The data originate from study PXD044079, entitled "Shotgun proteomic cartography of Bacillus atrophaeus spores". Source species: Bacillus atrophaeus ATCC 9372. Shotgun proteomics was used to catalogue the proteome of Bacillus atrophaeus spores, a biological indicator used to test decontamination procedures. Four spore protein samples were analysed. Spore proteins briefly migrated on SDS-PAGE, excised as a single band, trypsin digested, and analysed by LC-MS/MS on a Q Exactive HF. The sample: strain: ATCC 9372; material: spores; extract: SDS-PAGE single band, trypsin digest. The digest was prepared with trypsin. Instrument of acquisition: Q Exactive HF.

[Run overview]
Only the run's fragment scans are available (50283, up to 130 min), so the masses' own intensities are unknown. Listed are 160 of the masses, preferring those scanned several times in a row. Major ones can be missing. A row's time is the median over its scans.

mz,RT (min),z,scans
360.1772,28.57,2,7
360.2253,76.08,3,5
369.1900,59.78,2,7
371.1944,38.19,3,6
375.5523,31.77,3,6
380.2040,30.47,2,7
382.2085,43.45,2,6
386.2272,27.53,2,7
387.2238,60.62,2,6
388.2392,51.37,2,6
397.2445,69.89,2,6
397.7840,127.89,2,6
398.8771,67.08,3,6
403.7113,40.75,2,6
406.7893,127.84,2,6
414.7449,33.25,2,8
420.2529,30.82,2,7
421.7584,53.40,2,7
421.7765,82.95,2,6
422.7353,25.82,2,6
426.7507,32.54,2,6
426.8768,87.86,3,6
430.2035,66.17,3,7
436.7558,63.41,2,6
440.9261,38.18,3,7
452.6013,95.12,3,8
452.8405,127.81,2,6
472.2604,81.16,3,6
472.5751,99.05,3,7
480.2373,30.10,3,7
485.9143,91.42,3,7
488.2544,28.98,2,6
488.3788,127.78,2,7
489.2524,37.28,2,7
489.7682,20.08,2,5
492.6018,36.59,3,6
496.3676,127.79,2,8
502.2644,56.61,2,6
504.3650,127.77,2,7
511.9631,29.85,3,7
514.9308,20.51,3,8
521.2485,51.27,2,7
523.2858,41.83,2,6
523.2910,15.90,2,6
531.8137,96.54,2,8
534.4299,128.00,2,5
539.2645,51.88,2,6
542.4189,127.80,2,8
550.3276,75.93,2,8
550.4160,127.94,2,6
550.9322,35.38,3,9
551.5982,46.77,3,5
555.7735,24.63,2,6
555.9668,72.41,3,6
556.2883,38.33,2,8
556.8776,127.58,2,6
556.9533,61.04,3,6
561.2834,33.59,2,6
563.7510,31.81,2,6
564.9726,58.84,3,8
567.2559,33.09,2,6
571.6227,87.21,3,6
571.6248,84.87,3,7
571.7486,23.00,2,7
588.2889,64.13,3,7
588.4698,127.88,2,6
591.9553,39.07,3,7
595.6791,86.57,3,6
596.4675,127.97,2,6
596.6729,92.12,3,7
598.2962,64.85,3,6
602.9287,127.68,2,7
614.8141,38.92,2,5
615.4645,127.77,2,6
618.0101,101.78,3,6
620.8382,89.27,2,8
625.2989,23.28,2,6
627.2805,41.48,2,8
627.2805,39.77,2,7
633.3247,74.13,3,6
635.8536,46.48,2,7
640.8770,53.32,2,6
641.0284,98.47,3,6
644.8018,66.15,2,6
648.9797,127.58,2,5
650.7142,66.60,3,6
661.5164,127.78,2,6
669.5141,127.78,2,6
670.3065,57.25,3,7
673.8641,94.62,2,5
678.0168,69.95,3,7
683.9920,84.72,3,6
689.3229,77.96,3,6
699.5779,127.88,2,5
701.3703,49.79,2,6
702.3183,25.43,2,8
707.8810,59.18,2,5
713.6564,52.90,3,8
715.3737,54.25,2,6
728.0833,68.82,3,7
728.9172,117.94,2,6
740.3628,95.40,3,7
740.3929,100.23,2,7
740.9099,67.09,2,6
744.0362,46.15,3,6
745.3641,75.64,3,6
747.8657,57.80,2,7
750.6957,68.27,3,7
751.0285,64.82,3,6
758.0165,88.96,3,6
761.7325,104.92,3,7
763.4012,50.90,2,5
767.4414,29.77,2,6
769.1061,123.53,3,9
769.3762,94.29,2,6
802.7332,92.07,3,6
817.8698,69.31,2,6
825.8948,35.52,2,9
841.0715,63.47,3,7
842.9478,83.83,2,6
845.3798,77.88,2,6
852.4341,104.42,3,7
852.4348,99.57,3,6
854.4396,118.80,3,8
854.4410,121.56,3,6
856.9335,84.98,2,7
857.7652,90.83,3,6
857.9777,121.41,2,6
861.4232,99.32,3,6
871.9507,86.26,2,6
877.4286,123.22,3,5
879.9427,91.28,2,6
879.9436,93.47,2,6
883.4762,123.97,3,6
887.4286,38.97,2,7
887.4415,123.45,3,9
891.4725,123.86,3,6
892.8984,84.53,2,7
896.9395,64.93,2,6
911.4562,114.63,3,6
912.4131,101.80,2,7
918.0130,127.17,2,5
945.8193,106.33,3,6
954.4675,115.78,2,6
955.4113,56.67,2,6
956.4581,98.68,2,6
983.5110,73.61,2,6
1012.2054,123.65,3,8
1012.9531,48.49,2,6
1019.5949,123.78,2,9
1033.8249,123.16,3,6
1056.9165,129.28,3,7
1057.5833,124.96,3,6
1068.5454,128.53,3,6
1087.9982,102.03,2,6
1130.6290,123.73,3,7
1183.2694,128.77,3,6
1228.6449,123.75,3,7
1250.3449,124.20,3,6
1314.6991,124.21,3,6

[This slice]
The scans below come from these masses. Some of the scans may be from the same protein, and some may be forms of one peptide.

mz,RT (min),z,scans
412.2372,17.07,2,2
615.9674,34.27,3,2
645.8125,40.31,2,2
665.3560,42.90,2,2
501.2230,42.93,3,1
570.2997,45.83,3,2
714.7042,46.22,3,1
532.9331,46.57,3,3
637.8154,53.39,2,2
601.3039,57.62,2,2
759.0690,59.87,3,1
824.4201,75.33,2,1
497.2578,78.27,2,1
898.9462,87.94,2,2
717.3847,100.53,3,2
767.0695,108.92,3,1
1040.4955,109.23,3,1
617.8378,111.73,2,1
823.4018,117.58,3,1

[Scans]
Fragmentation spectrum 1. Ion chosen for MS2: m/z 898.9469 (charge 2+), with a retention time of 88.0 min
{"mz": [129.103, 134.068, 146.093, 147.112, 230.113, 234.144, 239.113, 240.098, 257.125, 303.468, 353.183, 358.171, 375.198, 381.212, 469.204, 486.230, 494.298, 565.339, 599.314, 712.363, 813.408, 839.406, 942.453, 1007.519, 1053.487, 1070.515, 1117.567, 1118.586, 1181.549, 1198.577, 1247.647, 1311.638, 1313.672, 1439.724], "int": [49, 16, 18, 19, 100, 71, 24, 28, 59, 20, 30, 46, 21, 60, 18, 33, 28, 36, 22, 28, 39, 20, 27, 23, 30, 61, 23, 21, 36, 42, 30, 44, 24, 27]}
Peak labels: {"y(1)": 147.11, "y(2)": 234.14, "y(3)": 381.21, "y(4)": 494.30, "y(5)": 565.34, "y(6)": 712.36, "y(7)": 813.41, "y(8)": 942.45, "y(9)": 1070.52, "y(10)": 1198.58, "y(11)": 1311.64, "y(12)": 1439.72, "b(2)": 230.11, "b(3)": 358.17, "b(4)": 486.23, "b(5)": 599.31, "y(1)-H2O": 129.10, "y(9)-NH3": 1053.49, "y(10)-NH3": 1181.55, "y(14)-H2O 2+": 839.41, "b(4)-NH3": 469.20, "internal QQ": 257.13}
Suggested sequence: TQQQLQQETM(ox)ALFSK
ID confidence: very high, 99%
Not ruled out: none
Source protein: Membrane protein insertase YidC (yidC, A0ABN3ZKF9)

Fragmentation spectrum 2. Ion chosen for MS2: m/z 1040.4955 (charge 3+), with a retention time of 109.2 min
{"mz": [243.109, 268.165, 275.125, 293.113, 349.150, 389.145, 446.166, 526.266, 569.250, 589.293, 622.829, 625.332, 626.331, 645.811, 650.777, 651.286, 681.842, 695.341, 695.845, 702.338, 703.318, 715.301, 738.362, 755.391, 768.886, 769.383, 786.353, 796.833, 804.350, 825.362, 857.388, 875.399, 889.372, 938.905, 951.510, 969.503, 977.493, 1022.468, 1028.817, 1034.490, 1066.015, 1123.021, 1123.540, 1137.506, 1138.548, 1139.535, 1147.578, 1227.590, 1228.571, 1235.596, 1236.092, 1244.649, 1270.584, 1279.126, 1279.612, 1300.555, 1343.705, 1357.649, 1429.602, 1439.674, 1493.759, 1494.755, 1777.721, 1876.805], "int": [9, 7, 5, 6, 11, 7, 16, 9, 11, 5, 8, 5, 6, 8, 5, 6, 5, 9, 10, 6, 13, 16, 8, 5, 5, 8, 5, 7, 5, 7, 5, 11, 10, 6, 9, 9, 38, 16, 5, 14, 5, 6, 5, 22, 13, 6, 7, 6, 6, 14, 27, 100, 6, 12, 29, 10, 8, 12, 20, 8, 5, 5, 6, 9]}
Peak labels: {"y(4)": 526.27, "y(5)": 625.33, "y(8)": 951.51, "y(13)": 1494.76, "y(18) 2+": 1066.02, "y(19) 2+": 1123.02, "y(21) 2+": 1236.09, "y(22) 2+": 1279.61, "y(24) 2+": 1357.65, "b(2)": 243.11, "b(8)": 875.40, "y(12)-H2O 2+": 681.84, "y(21)-NH3 2+": 1227.59, "y(22)-H2O 2+": 1270.58, "b(3)-NH3": 389.15, "b(4)-NH3": 446.17, "b(8)-H2O": 857.39, "p-H2O 3+": 1034.49}
Suggested sequence: QNYGVSPENMVQFMNN(deam)KGELNVVYTSR
ID confidence: low, 40%
Not ruled out: QNYGVSPENMVQFMN(deam)NKGELNVVYTSR (low, 40%)
Source protein: Glycosyltransferase (BATR1942_00380, A0ABM5LTE0), if the peptide is right

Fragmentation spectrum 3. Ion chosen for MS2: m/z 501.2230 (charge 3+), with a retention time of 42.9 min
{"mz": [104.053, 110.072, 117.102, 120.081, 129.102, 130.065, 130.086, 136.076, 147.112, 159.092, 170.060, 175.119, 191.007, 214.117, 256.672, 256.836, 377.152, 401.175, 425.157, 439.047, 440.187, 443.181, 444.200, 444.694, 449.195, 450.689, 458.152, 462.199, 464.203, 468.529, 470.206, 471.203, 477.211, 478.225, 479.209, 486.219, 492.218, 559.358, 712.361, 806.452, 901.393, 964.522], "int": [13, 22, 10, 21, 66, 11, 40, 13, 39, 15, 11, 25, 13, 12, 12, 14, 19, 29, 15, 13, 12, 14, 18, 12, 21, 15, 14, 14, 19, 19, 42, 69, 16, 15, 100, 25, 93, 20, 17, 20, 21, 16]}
Peak labels: none made
Suggested sequence: unassigned

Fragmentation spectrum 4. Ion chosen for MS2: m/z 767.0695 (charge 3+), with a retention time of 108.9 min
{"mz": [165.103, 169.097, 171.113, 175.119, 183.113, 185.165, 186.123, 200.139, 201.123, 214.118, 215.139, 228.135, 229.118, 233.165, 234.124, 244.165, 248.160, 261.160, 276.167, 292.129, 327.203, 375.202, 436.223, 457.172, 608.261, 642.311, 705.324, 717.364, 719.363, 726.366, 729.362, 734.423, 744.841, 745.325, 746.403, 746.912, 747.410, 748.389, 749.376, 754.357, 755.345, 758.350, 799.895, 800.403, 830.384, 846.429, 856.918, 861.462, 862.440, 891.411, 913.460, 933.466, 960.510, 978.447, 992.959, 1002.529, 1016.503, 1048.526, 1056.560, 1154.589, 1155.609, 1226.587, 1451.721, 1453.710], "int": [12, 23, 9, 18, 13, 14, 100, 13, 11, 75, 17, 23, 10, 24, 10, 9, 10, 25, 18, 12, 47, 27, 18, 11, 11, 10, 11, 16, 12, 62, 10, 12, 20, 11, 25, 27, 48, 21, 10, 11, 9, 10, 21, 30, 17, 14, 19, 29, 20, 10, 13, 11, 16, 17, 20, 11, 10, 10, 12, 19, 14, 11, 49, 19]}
Peak labels: {"y(2)": 248.16, "y(4)": 436.22, "y(7)": 747.41, "y(8)": 861.46, "y(9)": 960.51, "y(11)": 1154.59, "y(14)": 1451.72, "y(14) 2+": 726.37, "y(15) 2+": 799.90, "y(16) 2+": 856.92, "y(17) 2+": 913.46, "b(2)": 214.12, "b(3)": 327.20, "y(14)-H2O 2+": 717.36, "a(2)": 186.12, "internal PA": 169.10, "internal LG": 171.11, "internal IN-CO": 200.14, "internal TL": 215.14, "internal IN": 228.14, "internal LF-CO": 233.17, "internal LF": 261.16, "internal FIN": 375.20, "y(15) 2+ isotope": 800.40}
Suggested sequence: NVLFINFPAEGHVNPTLGMTK
ID confidence: very high, 99%
Not ruled out: none
Source protein: Glycosyltransferase (BATR1942_00380, A0ABM5LTE0)

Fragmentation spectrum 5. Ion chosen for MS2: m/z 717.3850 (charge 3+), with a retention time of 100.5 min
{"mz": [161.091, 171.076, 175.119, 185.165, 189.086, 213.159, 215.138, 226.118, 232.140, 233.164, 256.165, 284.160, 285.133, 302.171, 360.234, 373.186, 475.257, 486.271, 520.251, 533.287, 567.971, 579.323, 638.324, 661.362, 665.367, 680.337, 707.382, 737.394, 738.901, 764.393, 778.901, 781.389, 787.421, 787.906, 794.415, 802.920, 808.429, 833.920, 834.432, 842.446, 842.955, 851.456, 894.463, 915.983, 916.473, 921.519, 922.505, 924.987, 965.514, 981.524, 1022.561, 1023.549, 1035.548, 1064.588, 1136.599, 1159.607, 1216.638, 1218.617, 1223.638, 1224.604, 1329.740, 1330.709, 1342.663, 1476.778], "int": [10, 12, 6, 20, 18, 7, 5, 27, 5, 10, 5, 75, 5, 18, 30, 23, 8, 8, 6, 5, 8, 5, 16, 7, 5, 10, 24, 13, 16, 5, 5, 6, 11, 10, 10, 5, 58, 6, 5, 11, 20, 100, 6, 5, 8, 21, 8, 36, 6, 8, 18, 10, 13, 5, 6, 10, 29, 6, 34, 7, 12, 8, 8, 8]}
Peak labels: {"y(3)": 360.23, "y(4)": 475.26, "y(5)": 638.32, "y(6)": 737.39, "y(7)": 808.43, "y(8)": 921.52, "y(9)": 1022.56, "y(10)": 1159.61, "y(11)": 1216.64, "y(12)": 1329.74, "y(12) 2+": 665.37, "y(13)": 1476.78, "y(13) 2+": 738.90, "y(14) 2+": 802.92, "y(15) 2+": 851.46, "y(16) 2+": 924.99, "y(17) 2+": 981.52, "b(2)": 189.09, "b(3)": 302.17, "b(13) 2+": 707.38, "y(14)-NH3 2+": 794.42, "y(15)-H2O 2+": 842.45, "y(15)-NH3 2+": 842.96, "y(16)-H2O 2+": 915.98, "y(16)-NH3 2+": 916.47, "y(18)-NH3 2+": 1023.55, "b(2)-H2O": 171.08, "b(3)-H2O": 284.16, "a(2)": 161.09, "internal TI": 215.14, "internal PQ": 226.12, "internal FPQ": 373.19, "internal IFPQ": 486.27, "internal FPQF": 520.25}
Suggested sequence: STIFPQFIGHTIAVYDGRK
ID confidence: very high, 99%
Not ruled out: none
Source protein: Small ribosomal subunit protein uS19 (rpsS, A0ABM5M3T6)

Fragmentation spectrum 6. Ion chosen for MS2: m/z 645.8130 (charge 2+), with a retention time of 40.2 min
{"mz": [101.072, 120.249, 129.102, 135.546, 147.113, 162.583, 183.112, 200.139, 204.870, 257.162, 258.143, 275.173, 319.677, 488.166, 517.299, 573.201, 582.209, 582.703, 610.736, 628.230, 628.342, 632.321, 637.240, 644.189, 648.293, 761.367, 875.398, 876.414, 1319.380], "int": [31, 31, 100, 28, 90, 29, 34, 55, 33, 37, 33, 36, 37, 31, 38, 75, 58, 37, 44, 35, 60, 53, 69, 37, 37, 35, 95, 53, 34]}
Peak labels: {"y(1)": 147.11, "y(2)": 275.17, "y(5)": 648.29, "y(1)-H2O": 129.10, "y(2)-H2O": 257.16, "y(2)-NH3": 258.14, "imm. Q": 101.07}
Suggested sequence: AMQALQPEM(ox)QK
ID confidence: high, 85%
Not ruled out: none
Source protein: Membrane protein insertase YidC (yidC, A0ABN3ZKF9)

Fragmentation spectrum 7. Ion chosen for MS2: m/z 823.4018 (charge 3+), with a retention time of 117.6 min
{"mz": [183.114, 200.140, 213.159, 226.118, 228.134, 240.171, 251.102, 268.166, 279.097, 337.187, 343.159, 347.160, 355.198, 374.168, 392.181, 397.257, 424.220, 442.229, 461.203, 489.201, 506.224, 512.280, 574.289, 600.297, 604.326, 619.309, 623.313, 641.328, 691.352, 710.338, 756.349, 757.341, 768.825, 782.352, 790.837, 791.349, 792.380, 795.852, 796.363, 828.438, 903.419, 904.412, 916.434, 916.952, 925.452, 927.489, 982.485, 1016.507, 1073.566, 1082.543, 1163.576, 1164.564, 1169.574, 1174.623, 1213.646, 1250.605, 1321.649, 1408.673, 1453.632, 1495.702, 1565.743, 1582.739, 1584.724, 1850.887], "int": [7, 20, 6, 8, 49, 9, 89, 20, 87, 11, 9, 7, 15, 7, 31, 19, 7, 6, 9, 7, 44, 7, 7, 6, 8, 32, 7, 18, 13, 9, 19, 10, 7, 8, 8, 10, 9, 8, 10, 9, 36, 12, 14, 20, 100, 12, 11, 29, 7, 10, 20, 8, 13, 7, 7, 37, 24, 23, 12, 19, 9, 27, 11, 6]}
Peak labels: {"y(3)": 397.26, "y(4)": 512.28, "y(5)": 641.33, "y(6)": 756.35, "y(7)": 903.42, "y(8)": 1016.51, "y(9)": 1163.58, "y(10)": 1250.61, "y(11)": 1321.65, "y(12)": 1408.67, "y(13)": 1495.70, "y(14)": 1582.74, "y(17) 2+": 925.45, "b(2)": 279.10, "b(3)": 392.18, "b(4)": 506.22, "b(5)": 619.31, "y(5)-H2O": 623.31, "b(3)-H2O": 374.17, "b(4)-NH3": 489.20, "a(2)": 251.10, "internal LN-CO": 200.14, "internal LN": 228.13, "internal IPG": 268.17, "internal PGIS": 355.20, "internal PGISS": 442.23}
Suggested sequence: DYLNIPGISSSASFLFDEDHLK
ID confidence: very high, 99%
Not ruled out: none
Source protein: Glycosyltransferase (BATR1942_00380, A0ABM5LTE0)

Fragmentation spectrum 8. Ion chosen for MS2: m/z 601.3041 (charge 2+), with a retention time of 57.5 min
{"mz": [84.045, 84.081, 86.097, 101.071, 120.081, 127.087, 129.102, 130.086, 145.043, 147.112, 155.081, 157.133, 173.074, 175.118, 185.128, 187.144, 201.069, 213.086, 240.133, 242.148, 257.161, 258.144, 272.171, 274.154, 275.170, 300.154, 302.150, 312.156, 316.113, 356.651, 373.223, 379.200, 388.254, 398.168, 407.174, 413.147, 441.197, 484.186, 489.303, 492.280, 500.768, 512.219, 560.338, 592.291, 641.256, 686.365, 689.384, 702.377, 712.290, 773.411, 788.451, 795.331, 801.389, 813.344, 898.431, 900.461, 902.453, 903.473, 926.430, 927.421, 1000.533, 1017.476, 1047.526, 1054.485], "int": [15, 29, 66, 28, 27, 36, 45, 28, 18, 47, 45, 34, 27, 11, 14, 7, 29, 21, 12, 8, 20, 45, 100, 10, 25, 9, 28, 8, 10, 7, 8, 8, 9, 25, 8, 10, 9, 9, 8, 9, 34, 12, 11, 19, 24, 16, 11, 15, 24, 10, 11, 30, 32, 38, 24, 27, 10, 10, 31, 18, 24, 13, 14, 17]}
Peak labels: {"y(1)": 147.11, "y(3)": 379.20, "y(4)": 492.28, "y(6)": 686.37, "y(7)": 801.39, "y(8)": 900.46, "y(9)": 1047.53, "b(2)": 155.08, "b(3)": 302.15, "y(1)-H2O": 129.10, "y(1)-NH3": 130.09, "a(2)": 127.09, "a(3)": 274.15, "imm. K-NH3": 84.08, "imm. L/I": 86.10, "imm. F": 120.08}
Suggested sequence: GPFVDGHLMTK
ID confidence: very high, 99%
Not ruled out: none
Source protein: Small ribosomal subunit protein uS19 (rpsS, A0ABM5M3T6)

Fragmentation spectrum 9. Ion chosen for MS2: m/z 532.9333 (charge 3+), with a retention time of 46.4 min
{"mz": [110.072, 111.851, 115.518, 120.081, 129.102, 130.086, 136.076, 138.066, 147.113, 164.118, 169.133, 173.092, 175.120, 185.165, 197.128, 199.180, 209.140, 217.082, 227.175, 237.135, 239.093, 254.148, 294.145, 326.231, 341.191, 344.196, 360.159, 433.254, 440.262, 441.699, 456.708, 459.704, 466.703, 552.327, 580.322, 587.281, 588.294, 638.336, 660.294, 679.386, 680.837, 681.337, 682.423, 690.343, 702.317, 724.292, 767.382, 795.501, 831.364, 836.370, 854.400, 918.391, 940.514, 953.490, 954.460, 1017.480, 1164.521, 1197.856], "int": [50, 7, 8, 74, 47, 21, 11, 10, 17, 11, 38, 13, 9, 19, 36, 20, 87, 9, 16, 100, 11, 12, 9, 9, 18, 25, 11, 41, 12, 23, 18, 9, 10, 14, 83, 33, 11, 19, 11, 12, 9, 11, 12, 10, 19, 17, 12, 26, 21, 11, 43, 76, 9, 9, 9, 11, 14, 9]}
Peak labels: {"y(1)": 147.11, "y(3)": 341.19, "y(4)": 440.26, "y(6)": 702.32, "y(7)": 831.36, "y(8)": 918.39, "y(8) 2+": 459.70, "y(9)": 1017.48, "y(10)": 1164.52, "y(12) 2+": 680.84, "b(2)": 237.14, "b(4)": 433.25, "b(5)": 580.32, "b(6)": 679.39, "y(1)-H2O": 129.10, "y(1)-NH3": 130.09, "y(8)-CH4SO": 854.40, "a(2)": 209.14, "a(5)": 552.33, "internal VP-CO": 169.13, "internal VP": 197.13, "internal SE": 217.08, "internal PVF": 344.20, "imm. H": 110.07, "imm. F": 120.08, "y(12) 2+ isotope": 681.34}
Suggested sequence: HVPVFVSEDM(ox)VGHK
ID confidence: very high, 99%
Not ruled out: none
Source protein: Small ribosomal subunit protein uS19 (rpsS, A0ABM5M3T6)

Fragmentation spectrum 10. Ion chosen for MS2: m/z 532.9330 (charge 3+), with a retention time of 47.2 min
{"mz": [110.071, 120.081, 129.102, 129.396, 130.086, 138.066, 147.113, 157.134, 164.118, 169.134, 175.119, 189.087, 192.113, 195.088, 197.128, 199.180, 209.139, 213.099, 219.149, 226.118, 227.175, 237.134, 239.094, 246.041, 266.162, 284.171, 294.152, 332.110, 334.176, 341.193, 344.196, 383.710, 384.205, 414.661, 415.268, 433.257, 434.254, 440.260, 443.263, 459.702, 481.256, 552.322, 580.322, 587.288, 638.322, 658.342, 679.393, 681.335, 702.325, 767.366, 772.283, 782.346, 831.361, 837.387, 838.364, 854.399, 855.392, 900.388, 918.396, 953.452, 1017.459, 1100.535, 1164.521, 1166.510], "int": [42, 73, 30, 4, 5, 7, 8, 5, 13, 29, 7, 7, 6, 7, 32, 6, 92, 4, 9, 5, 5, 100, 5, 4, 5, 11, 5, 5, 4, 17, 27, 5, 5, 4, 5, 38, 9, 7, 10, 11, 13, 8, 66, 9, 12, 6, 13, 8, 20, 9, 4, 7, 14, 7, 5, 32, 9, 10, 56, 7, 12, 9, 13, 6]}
Same precursor as scan 9. Recurring here: scan 9's y(3), y(4), y(6), y(7), y(8), y(8) 2+, y(9) and y(10).
Peak labels: {"y(1)": 147.11, "y(2)": 284.17, "y(3)": 341.19, "y(4)": 440.26, "y(5)": 587.29, "y(5) 2+": 294.15, "y(6)": 702.33, "y(7)": 831.36, "y(8)": 918.40, "y(8) 2+": 459.70, "y(9)": 1017.46, "y(10)": 1164.52, "b(2)": 237.13, "b(4)": 433.26, "b(5)": 580.32, "b(6)": 679.39, "b(7) 2+": 383.71, "y(1)-H2O": 129.10, "y(1)-NH3": 130.09, "y(2)-H2O": 266.16, "y(6)-CH4SO": 638.32, "y(7)-CH4SO": 767.37, "y(8)-CH4SO": 854.40, "y(8)-H2O": 900.39, "y(10)-CH4SO": 1100.54, "a(2)": 209.14, "internal VP-CO": 169.13, "internal GH": 195.09, "internal VP": 197.13, "internal SED": 332.11, "internal FVS": 334.18, "internal PVF": 344.20, "internal VPVF": 443.26, "imm. H": 110.07, "imm. F": 120.08}
Suggested sequence: HVPVFVSEDM(ox)VGHK
ID confidence: very high, 99%
Not ruled out: none
Source protein: Small ribosomal subunit protein uS19 (rpsS, A0ABM5M3T6)

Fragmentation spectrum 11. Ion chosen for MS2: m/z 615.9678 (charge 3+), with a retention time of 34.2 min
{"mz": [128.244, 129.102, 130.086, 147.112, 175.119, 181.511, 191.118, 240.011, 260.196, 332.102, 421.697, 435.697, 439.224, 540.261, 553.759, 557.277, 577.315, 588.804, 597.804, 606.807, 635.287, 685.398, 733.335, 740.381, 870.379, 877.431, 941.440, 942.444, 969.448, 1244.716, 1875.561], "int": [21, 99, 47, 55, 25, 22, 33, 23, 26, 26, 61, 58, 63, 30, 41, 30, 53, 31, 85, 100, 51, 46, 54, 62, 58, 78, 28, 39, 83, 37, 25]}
Peak labels: {"y(1)": 147.11, "y(5)": 577.32, "y(6)": 740.38, "y(7)": 877.43, "y(7) 2+": 439.22, "y(9) 2+": 557.28, "b(7)": 733.34, "b(8)": 870.38, "b(8) 2+": 435.70, "b(9)": 969.45, "b(10) 2+": 553.76, "b(11) 2+": 635.29, "y(1)-H2O": 129.10, "y(1)-NH3": 130.09, "a(2)": 191.12}
Suggested sequence: AFADRGDHVHYISTEK
ID confidence: high, 90%
Not ruled out: none
Source protein: Glycosyltransferase (BATR1942_00380, A0ABM5LTE0)

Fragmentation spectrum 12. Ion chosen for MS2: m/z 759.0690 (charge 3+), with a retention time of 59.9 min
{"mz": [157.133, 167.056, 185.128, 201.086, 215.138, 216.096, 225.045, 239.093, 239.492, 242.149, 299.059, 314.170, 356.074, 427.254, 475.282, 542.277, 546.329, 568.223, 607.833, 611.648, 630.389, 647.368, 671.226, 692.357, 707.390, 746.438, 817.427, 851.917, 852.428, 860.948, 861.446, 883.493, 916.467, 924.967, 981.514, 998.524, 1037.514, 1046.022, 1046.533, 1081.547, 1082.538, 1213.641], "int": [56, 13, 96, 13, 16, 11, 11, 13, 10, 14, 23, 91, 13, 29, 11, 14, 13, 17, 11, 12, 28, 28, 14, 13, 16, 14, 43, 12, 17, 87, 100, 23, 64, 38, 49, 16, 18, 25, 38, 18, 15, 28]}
Peak labels: {"y(4)": 475.28, "y(5)": 546.33, "y(6)": 647.37, "y(7)": 746.44, "y(8)": 883.49, "y(9)": 998.52, "y(11)": 1213.64, "y(13) 2+": 707.39, "y(15) 2+": 817.43, "y(16) 2+": 860.95, "y(17) 2+": 924.97, "y(18) 2+": 981.51, "y(19) 2+": 1046.02, "y(20) 2+": 1081.55, "b(2)": 185.13, "b(3)": 314.17, "b(4)": 427.25, "y(16)-NH3 2+": 852.43, "y(17)-NH3 2+": 916.47, "y(19)-NH3 2+": 1037.51, "a(2)": 157.13, "internal AE": 201.09, "internal QS": 216.10, "internal LQ": 242.15, "y(16) 2+ isotope": 861.45, "y(19) 2+ isotope": 1046.53}
Suggested sequence: LAELQSGYTVSKDHVTAQSLK
ID confidence: very high, 99%
Not ruled out: none
Source protein: Glycosyltransferase (BATR1942_00380, A0ABM5LTE0)

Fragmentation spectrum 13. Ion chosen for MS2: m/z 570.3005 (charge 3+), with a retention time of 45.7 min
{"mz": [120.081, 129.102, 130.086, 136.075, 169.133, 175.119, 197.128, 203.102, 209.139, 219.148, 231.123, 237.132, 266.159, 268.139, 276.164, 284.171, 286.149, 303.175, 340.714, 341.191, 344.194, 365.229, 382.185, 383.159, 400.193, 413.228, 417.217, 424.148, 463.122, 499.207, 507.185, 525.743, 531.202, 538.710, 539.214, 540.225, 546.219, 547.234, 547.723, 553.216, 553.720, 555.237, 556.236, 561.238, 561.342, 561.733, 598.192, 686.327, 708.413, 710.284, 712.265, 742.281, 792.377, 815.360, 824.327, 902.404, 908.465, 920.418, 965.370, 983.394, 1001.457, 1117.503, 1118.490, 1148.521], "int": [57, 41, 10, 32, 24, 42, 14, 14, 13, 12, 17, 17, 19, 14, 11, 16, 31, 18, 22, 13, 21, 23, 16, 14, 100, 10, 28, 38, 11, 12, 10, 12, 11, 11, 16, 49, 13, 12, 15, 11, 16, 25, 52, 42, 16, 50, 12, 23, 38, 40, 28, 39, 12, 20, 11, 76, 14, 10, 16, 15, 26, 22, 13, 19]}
Peak labels: {"y(2)": 284.17, "y(3)": 341.19, "y(5) 2+": 286.15, "y(6)": 686.33, "y(7)": 815.36, "y(8)": 902.40, "y(9)": 1001.46, "y(10)": 1148.52, "b(2)": 266.16, "b(3)": 365.23, "b(5)": 561.34, "b(6)": 708.41, "y(1)-H2O": 129.10, "y(1)-NH3": 130.09, "internal PVF": 344.19, "imm. F": 120.08}
Suggested sequence: KHVPVFVSEDMVGHK
ID confidence: very high, 99%
Not ruled out: none
Source protein: Small ribosomal subunit protein uS19 (rpsS, A0ABM5M3T6)

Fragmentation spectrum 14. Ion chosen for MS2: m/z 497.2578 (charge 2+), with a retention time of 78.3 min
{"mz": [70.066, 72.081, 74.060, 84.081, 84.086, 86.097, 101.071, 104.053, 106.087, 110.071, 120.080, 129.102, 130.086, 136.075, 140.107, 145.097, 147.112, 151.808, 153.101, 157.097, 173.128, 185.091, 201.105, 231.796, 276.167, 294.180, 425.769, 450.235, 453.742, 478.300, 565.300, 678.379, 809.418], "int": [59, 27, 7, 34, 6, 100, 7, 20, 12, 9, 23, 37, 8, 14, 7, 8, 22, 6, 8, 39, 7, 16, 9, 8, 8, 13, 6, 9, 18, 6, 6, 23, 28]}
Peak labels: {"y(1)": 147.11, "y(2)": 294.18, "y(4)": 478.30, "y(6)": 678.38, "y(7)": 809.42, "y(8) 2+": 453.74, "b(2)": 185.09, "y(1)-H2O": 129.10, "y(1)-NH3": 130.09, "y(2)-H2O": 276.17, "a(2)": 157.10, "imm. P": 70.07, "imm. K-NH3": 84.08, "imm. L/I": 86.10, "imm. M": 104.05, "imm. F": 120.08}
Suggested sequence: SPMAEALFK
ID confidence: very high, 99%
Not ruled out: none
Source protein: Protein-tyrosine-phosphatase (BATR1942_16425, A0ABN3ZE43)

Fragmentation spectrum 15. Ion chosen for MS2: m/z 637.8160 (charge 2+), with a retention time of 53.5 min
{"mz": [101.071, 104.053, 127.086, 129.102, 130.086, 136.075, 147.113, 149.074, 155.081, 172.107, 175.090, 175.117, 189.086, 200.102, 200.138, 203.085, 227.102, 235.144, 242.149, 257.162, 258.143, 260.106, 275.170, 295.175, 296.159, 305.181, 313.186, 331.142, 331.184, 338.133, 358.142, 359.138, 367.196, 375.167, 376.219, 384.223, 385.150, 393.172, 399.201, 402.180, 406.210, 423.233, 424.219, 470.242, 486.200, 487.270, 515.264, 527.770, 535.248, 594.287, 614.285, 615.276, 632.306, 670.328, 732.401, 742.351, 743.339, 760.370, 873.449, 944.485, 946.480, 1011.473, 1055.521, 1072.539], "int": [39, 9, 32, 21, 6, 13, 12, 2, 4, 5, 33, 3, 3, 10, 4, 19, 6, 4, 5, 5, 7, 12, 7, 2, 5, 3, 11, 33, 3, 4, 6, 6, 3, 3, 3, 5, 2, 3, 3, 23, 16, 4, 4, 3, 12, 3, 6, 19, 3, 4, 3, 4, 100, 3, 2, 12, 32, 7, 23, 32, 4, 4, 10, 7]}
Against scan 6, the neutral mass is about 15.99 Da lighter. Shared peaks include scan 6's y(1) and y(2). Shifted by that mass: scan 6's y(5) to 632.31.
Peak labels: {"y(1)": 147.11, "y(2)": 275.17, "y(3)": 406.21, "y(4)": 535.25, "y(5)": 632.31, "y(6)": 760.37, "y(7)": 873.45, "y(8)": 944.49, "y(9)": 1072.54, "b(2)": 203.09, "b(3)": 331.14, "b(4)": 402.18, "b(5)": 515.26, "y(1)-H2O": 129.10, "y(1)-NH3": 130.09, "y(2)-H2O": 257.16, "y(2)-NH3": 258.14, "y(5)-NH3": 615.28, "y(6)-H2O": 742.35, "y(6)-NH3": 743.34, "y(9)-NH3": 1055.52, "y(9)-H2O 2+": 527.77, "b(4)-NH3": 385.15, "a(2)": 175.09, "a(5)": 487.27, "internal QA-CO": 172.11, "internal QA": 200.10, "internal PE": 227.10, "internal LQ": 242.15, "internal MQ": 260.11, "internal QAL": 313.19, "internal PEM": 358.14, "internal QPEM": 486.20, "imm. Q": 101.07, "imm. M": 104.05}
Suggested sequence: AMQALQPEMQK
ID confidence: very high, 99%
Not ruled out: none
Source protein: Membrane protein insertase YidC (yidC, A0ABN3ZKF9)

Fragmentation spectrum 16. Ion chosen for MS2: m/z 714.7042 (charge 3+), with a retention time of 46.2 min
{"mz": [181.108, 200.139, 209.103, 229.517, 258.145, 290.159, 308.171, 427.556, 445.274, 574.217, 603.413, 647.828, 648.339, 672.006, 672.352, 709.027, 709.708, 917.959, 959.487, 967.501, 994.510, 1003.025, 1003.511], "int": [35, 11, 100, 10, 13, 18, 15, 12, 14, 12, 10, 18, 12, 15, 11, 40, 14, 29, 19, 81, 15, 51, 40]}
Peak labels: {"y(4)": 445.27, "y(15) 2+": 917.96, "y(16) 2+": 967.50, "y(17) 2+": 1003.03, "b(2)": 209.10, "b(3)": 308.17, "y(2)-NH3": 258.15, "y(17)-NH3 2+": 994.51, "b(3)-H2O": 290.16, "a(2)": 181.11, "p-NH3 3+": 709.03}
Suggested sequence: HAVEEVLNNDRYKEGIQK
ID confidence: low, 60%
Not ruled out: none
Source protein: Glycosyltransferase (BATR1942_00380, A0ABM5LTE0), if the peptide is right

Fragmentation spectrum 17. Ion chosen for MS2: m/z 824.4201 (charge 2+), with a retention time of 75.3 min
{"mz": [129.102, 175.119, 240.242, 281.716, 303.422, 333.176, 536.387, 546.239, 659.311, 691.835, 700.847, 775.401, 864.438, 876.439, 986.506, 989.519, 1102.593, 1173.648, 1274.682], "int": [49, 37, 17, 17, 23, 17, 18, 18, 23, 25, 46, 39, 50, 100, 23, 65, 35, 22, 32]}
Peak labels: {"y(3)": 333.18, "y(9)": 775.40, "y(10)": 876.44, "y(11)": 989.52, "y(12)": 1102.59, "y(13)": 1173.65, "y(14)": 1274.68, "b(5)": 546.24, "b(6)": 659.31, "y(1)-H2O": 129.10}
Suggested sequence: MNQTALITGASGGIGEK
ID confidence: high, 90%
Not ruled out: none
Source protein: 3-ketoacyl-(Acyl-carrier-protein) reductase (fabG, A0ABM5LWQ1)

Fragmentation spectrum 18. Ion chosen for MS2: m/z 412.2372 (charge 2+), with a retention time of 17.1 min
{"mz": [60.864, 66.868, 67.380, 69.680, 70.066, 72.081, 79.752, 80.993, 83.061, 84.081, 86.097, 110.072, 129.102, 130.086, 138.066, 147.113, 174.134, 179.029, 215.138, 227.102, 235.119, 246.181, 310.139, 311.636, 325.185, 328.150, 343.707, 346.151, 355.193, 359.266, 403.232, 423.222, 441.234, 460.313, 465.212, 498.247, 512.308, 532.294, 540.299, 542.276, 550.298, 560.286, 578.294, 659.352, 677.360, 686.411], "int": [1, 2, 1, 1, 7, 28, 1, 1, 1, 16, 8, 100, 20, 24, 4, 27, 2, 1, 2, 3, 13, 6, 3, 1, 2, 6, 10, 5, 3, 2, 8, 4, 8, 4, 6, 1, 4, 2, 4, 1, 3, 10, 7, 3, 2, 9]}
Peak labels: {"y(1)": 147.11, "y(4)": 460.31, "y(6)": 686.41, "y(6) 2+": 343.71, "b(2)": 235.12, "b(6)": 677.36, "y(1)-H2O": 129.10, "y(1)-NH3": 130.09, "b(3)-H2O": 346.15, "b(6)-H2O": 659.35, "p-H2O 2+": 403.23, "internal PE": 227.10, "internal PELSI": 540.30, "imm. P": 70.07, "imm. K-NH3": 84.08, "imm. L/I": 86.10, "imm. H": 110.07}
Suggested sequence: HPELSIK
ID confidence: high, 95%
Not ruled out: none
Source protein: Glutamyl-tRNA(Gln) amidotransferase subunit A (BATR1942_12175, A0ABM5LZR8)

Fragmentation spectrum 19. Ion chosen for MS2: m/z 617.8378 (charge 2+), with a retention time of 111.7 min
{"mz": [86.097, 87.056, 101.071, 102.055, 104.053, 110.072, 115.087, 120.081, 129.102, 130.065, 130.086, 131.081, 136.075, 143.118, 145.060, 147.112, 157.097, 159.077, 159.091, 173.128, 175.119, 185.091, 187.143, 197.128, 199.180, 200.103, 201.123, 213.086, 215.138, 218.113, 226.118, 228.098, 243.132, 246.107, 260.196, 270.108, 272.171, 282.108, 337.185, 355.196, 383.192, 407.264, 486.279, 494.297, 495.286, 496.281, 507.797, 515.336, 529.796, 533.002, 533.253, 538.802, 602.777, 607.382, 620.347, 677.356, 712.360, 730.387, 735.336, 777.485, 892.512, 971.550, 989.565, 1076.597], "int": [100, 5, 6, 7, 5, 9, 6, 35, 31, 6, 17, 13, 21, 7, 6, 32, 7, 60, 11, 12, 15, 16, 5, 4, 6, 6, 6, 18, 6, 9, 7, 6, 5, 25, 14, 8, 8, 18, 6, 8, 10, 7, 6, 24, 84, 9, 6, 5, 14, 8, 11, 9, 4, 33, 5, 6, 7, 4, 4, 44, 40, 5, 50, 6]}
Peak labels: {"y(1)": 147.11, "y(2)": 260.20, "y(3)": 407.26, "y(4)": 494.30, "y(5)": 607.38, "y(7)": 777.49, "y(8)": 892.51, "y(9)": 989.57, "y(9) 2+": 495.29, "y(10)": 1076.60, "y(10) 2+": 538.80, "b(2)": 159.08, "b(3)": 246.11, "y(1)-H2O": 129.10, "y(1)-NH3": 130.09, "y(9)-H2O": 971.55, "y(9)-H2O 2+": 486.28, "y(10)-H2O 2+": 529.80, "b(3)-H2O": 228.10, "a(2)": 131.08, "a(3)": 218.11, "internal GS": 145.06, "internal SP-CO": 157.10, "internal LS-CO": 173.13, "internal SP": 185.09, "internal LS": 201.12, "internal PD": 213.09, "internal PDG": 270.11, "internal PDGI": 383.19, "imm. L/I": 86.10, "imm. F": 120.08}
Suggested sequence: TGSPDGILSFLK
ID confidence: very high, 99%
Not ruled out: none
Source protein: Glycosyltransferase (BATR1942_00380, A0ABM5LTE0)

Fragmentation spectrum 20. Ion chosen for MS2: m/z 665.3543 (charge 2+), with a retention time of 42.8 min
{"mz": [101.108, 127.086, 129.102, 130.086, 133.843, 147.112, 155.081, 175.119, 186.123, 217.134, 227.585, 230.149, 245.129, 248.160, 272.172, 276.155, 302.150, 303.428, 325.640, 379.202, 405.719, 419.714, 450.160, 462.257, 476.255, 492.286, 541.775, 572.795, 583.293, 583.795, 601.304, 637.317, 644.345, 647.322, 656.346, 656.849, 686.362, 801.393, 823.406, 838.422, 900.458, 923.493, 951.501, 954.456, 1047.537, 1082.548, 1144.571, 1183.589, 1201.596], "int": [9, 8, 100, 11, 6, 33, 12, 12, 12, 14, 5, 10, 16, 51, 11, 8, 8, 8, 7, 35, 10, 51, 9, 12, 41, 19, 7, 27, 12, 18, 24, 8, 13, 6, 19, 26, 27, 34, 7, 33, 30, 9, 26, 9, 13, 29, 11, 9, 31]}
Relative to scan 8, this peptide measures about 128.10 Da heavier. The peaks in common include that scan's y(1), y(3), y(4), y(6), y(7), y(8) and y(9).
Peak labels: {"y(1)": 147.11, "y(2)": 248.16, "y(3)": 379.20, "y(4)": 492.29, "y(6)": 686.36, "y(7)": 801.39, "y(8)": 900.46, "y(9)": 1047.54, "y(10)": 1144.57, "y(10) 2+": 572.80, "y(11)": 1201.60, "y(11) 2+": 601.30, "b(2)": 186.12, "b(6)": 644.35, "b(8)": 838.42, "b(8) 2+": 419.71, "b(9)": 951.50, "b(9) 2+": 476.26, "b(10)": 1082.55, "b(10) 2+": 541.78, "b(11)": 1183.59, "y(1)-H2O": 129.10, "y(1)-NH3": 130.09, "y(2)-H2O": 230.15, "b(11)-H2O 2+": 583.29, "b(11)-NH3 2+": 583.80, "a(1)": 101.11, "p-H2O 2+": 656.35, "internal GP-CO": 127.09, "internal GP": 155.08, "internal PF-CO": 217.13, "internal PF": 245.13, "internal GPF": 302.15, "p-H2O 2+ isotope": 656.85}
Suggested sequence: KGPFVDGHLMTK
ID confidence: very high, 99%
Not ruled out: none
Source protein: Small ribosomal subunit protein uS19 (rpsS, A0ABM5M3T6)

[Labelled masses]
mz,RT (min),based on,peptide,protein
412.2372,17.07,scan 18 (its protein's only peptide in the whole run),HPELSIK,Glutamyl-tRNA(Gln) amidotransferase subunit A (A0ABM5LZR8) (rests on one peptide)
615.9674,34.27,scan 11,AFADRGDHVHYISTEK,Glycosyltransferase (A0ABM5LTE0)
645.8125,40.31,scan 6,AMQALQPEM(ox)QK,yidC
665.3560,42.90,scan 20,KGPFVDGHLMTK,rpsS
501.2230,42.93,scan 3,no label,-
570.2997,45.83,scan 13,KHVPVFVSEDMVGHK,rpsS
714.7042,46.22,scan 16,HAVEEVLNNDRYKEGIQK (uncertain),"Glycosyltransferase (A0ABM5LTE0), if the peptide is right"
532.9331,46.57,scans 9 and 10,HVPVFVSEDM(ox)VGHK,rpsS
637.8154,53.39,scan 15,AMQALQPEMQK,yidC
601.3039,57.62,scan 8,GPFVDGHLMTK,rpsS
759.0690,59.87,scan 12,LAELQSGYTVSKDHVTAQSLK,Glycosyltransferase (A0ABM5LTE0)
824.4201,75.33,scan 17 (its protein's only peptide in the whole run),MNQTALITGASGGIGEK,fabG (rests on one peptide)
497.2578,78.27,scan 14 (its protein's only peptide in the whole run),SPMAEALFK,Protein-tyrosine-phosphatase (A0ABN3ZE43) (rests on one peptide)
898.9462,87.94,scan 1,TQQQLQQETM(ox)ALFSK,yidC
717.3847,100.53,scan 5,STIFPQFIGHTIAVYDGRK,rpsS
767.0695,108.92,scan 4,NVLFINFPAEGHVNPTLGMTK,Glycosyltransferase (A0ABM5LTE0)
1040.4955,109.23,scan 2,QNYGVSPENMVQFMNN(deam)KGELNVVYTSR (only a guess),"Glycosyltransferase (A0ABM5LTE0), if the peptide is right"
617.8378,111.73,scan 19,TGSPDGILSFLK,Glycosyltransferase (A0ABM5LTE0)
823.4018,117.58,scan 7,DYLNIPGISSSASFLFDEDHLK,Glycosyltransferase (A0ABM5LTE0)

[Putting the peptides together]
- Scans 1, 6 and 15: 2 peptides of Membrane protein insertase YidC (yidC, A0ABN3ZKF9). These scans cover residues 77-87 and 99-113 of its 249 residues.
- Scans 4, 7, 11, 12 and 19: 5 peptides of Glycosyltransferase (BATR1942_00380, A0ABM5LTE0). These scans cover residues 3-39, 65-76, 114-135 and 330-350 of its 394 residues. Scans 2 and 16 may belong here too.
- Scans 5, 8, 9, 10, 13 and 20: 5 peptides of Small ribosomal subunit protein uS19 (rpsS, A0ABM5M3T6). These scans cover residues 7-18 and 38-70 of its 92 residues.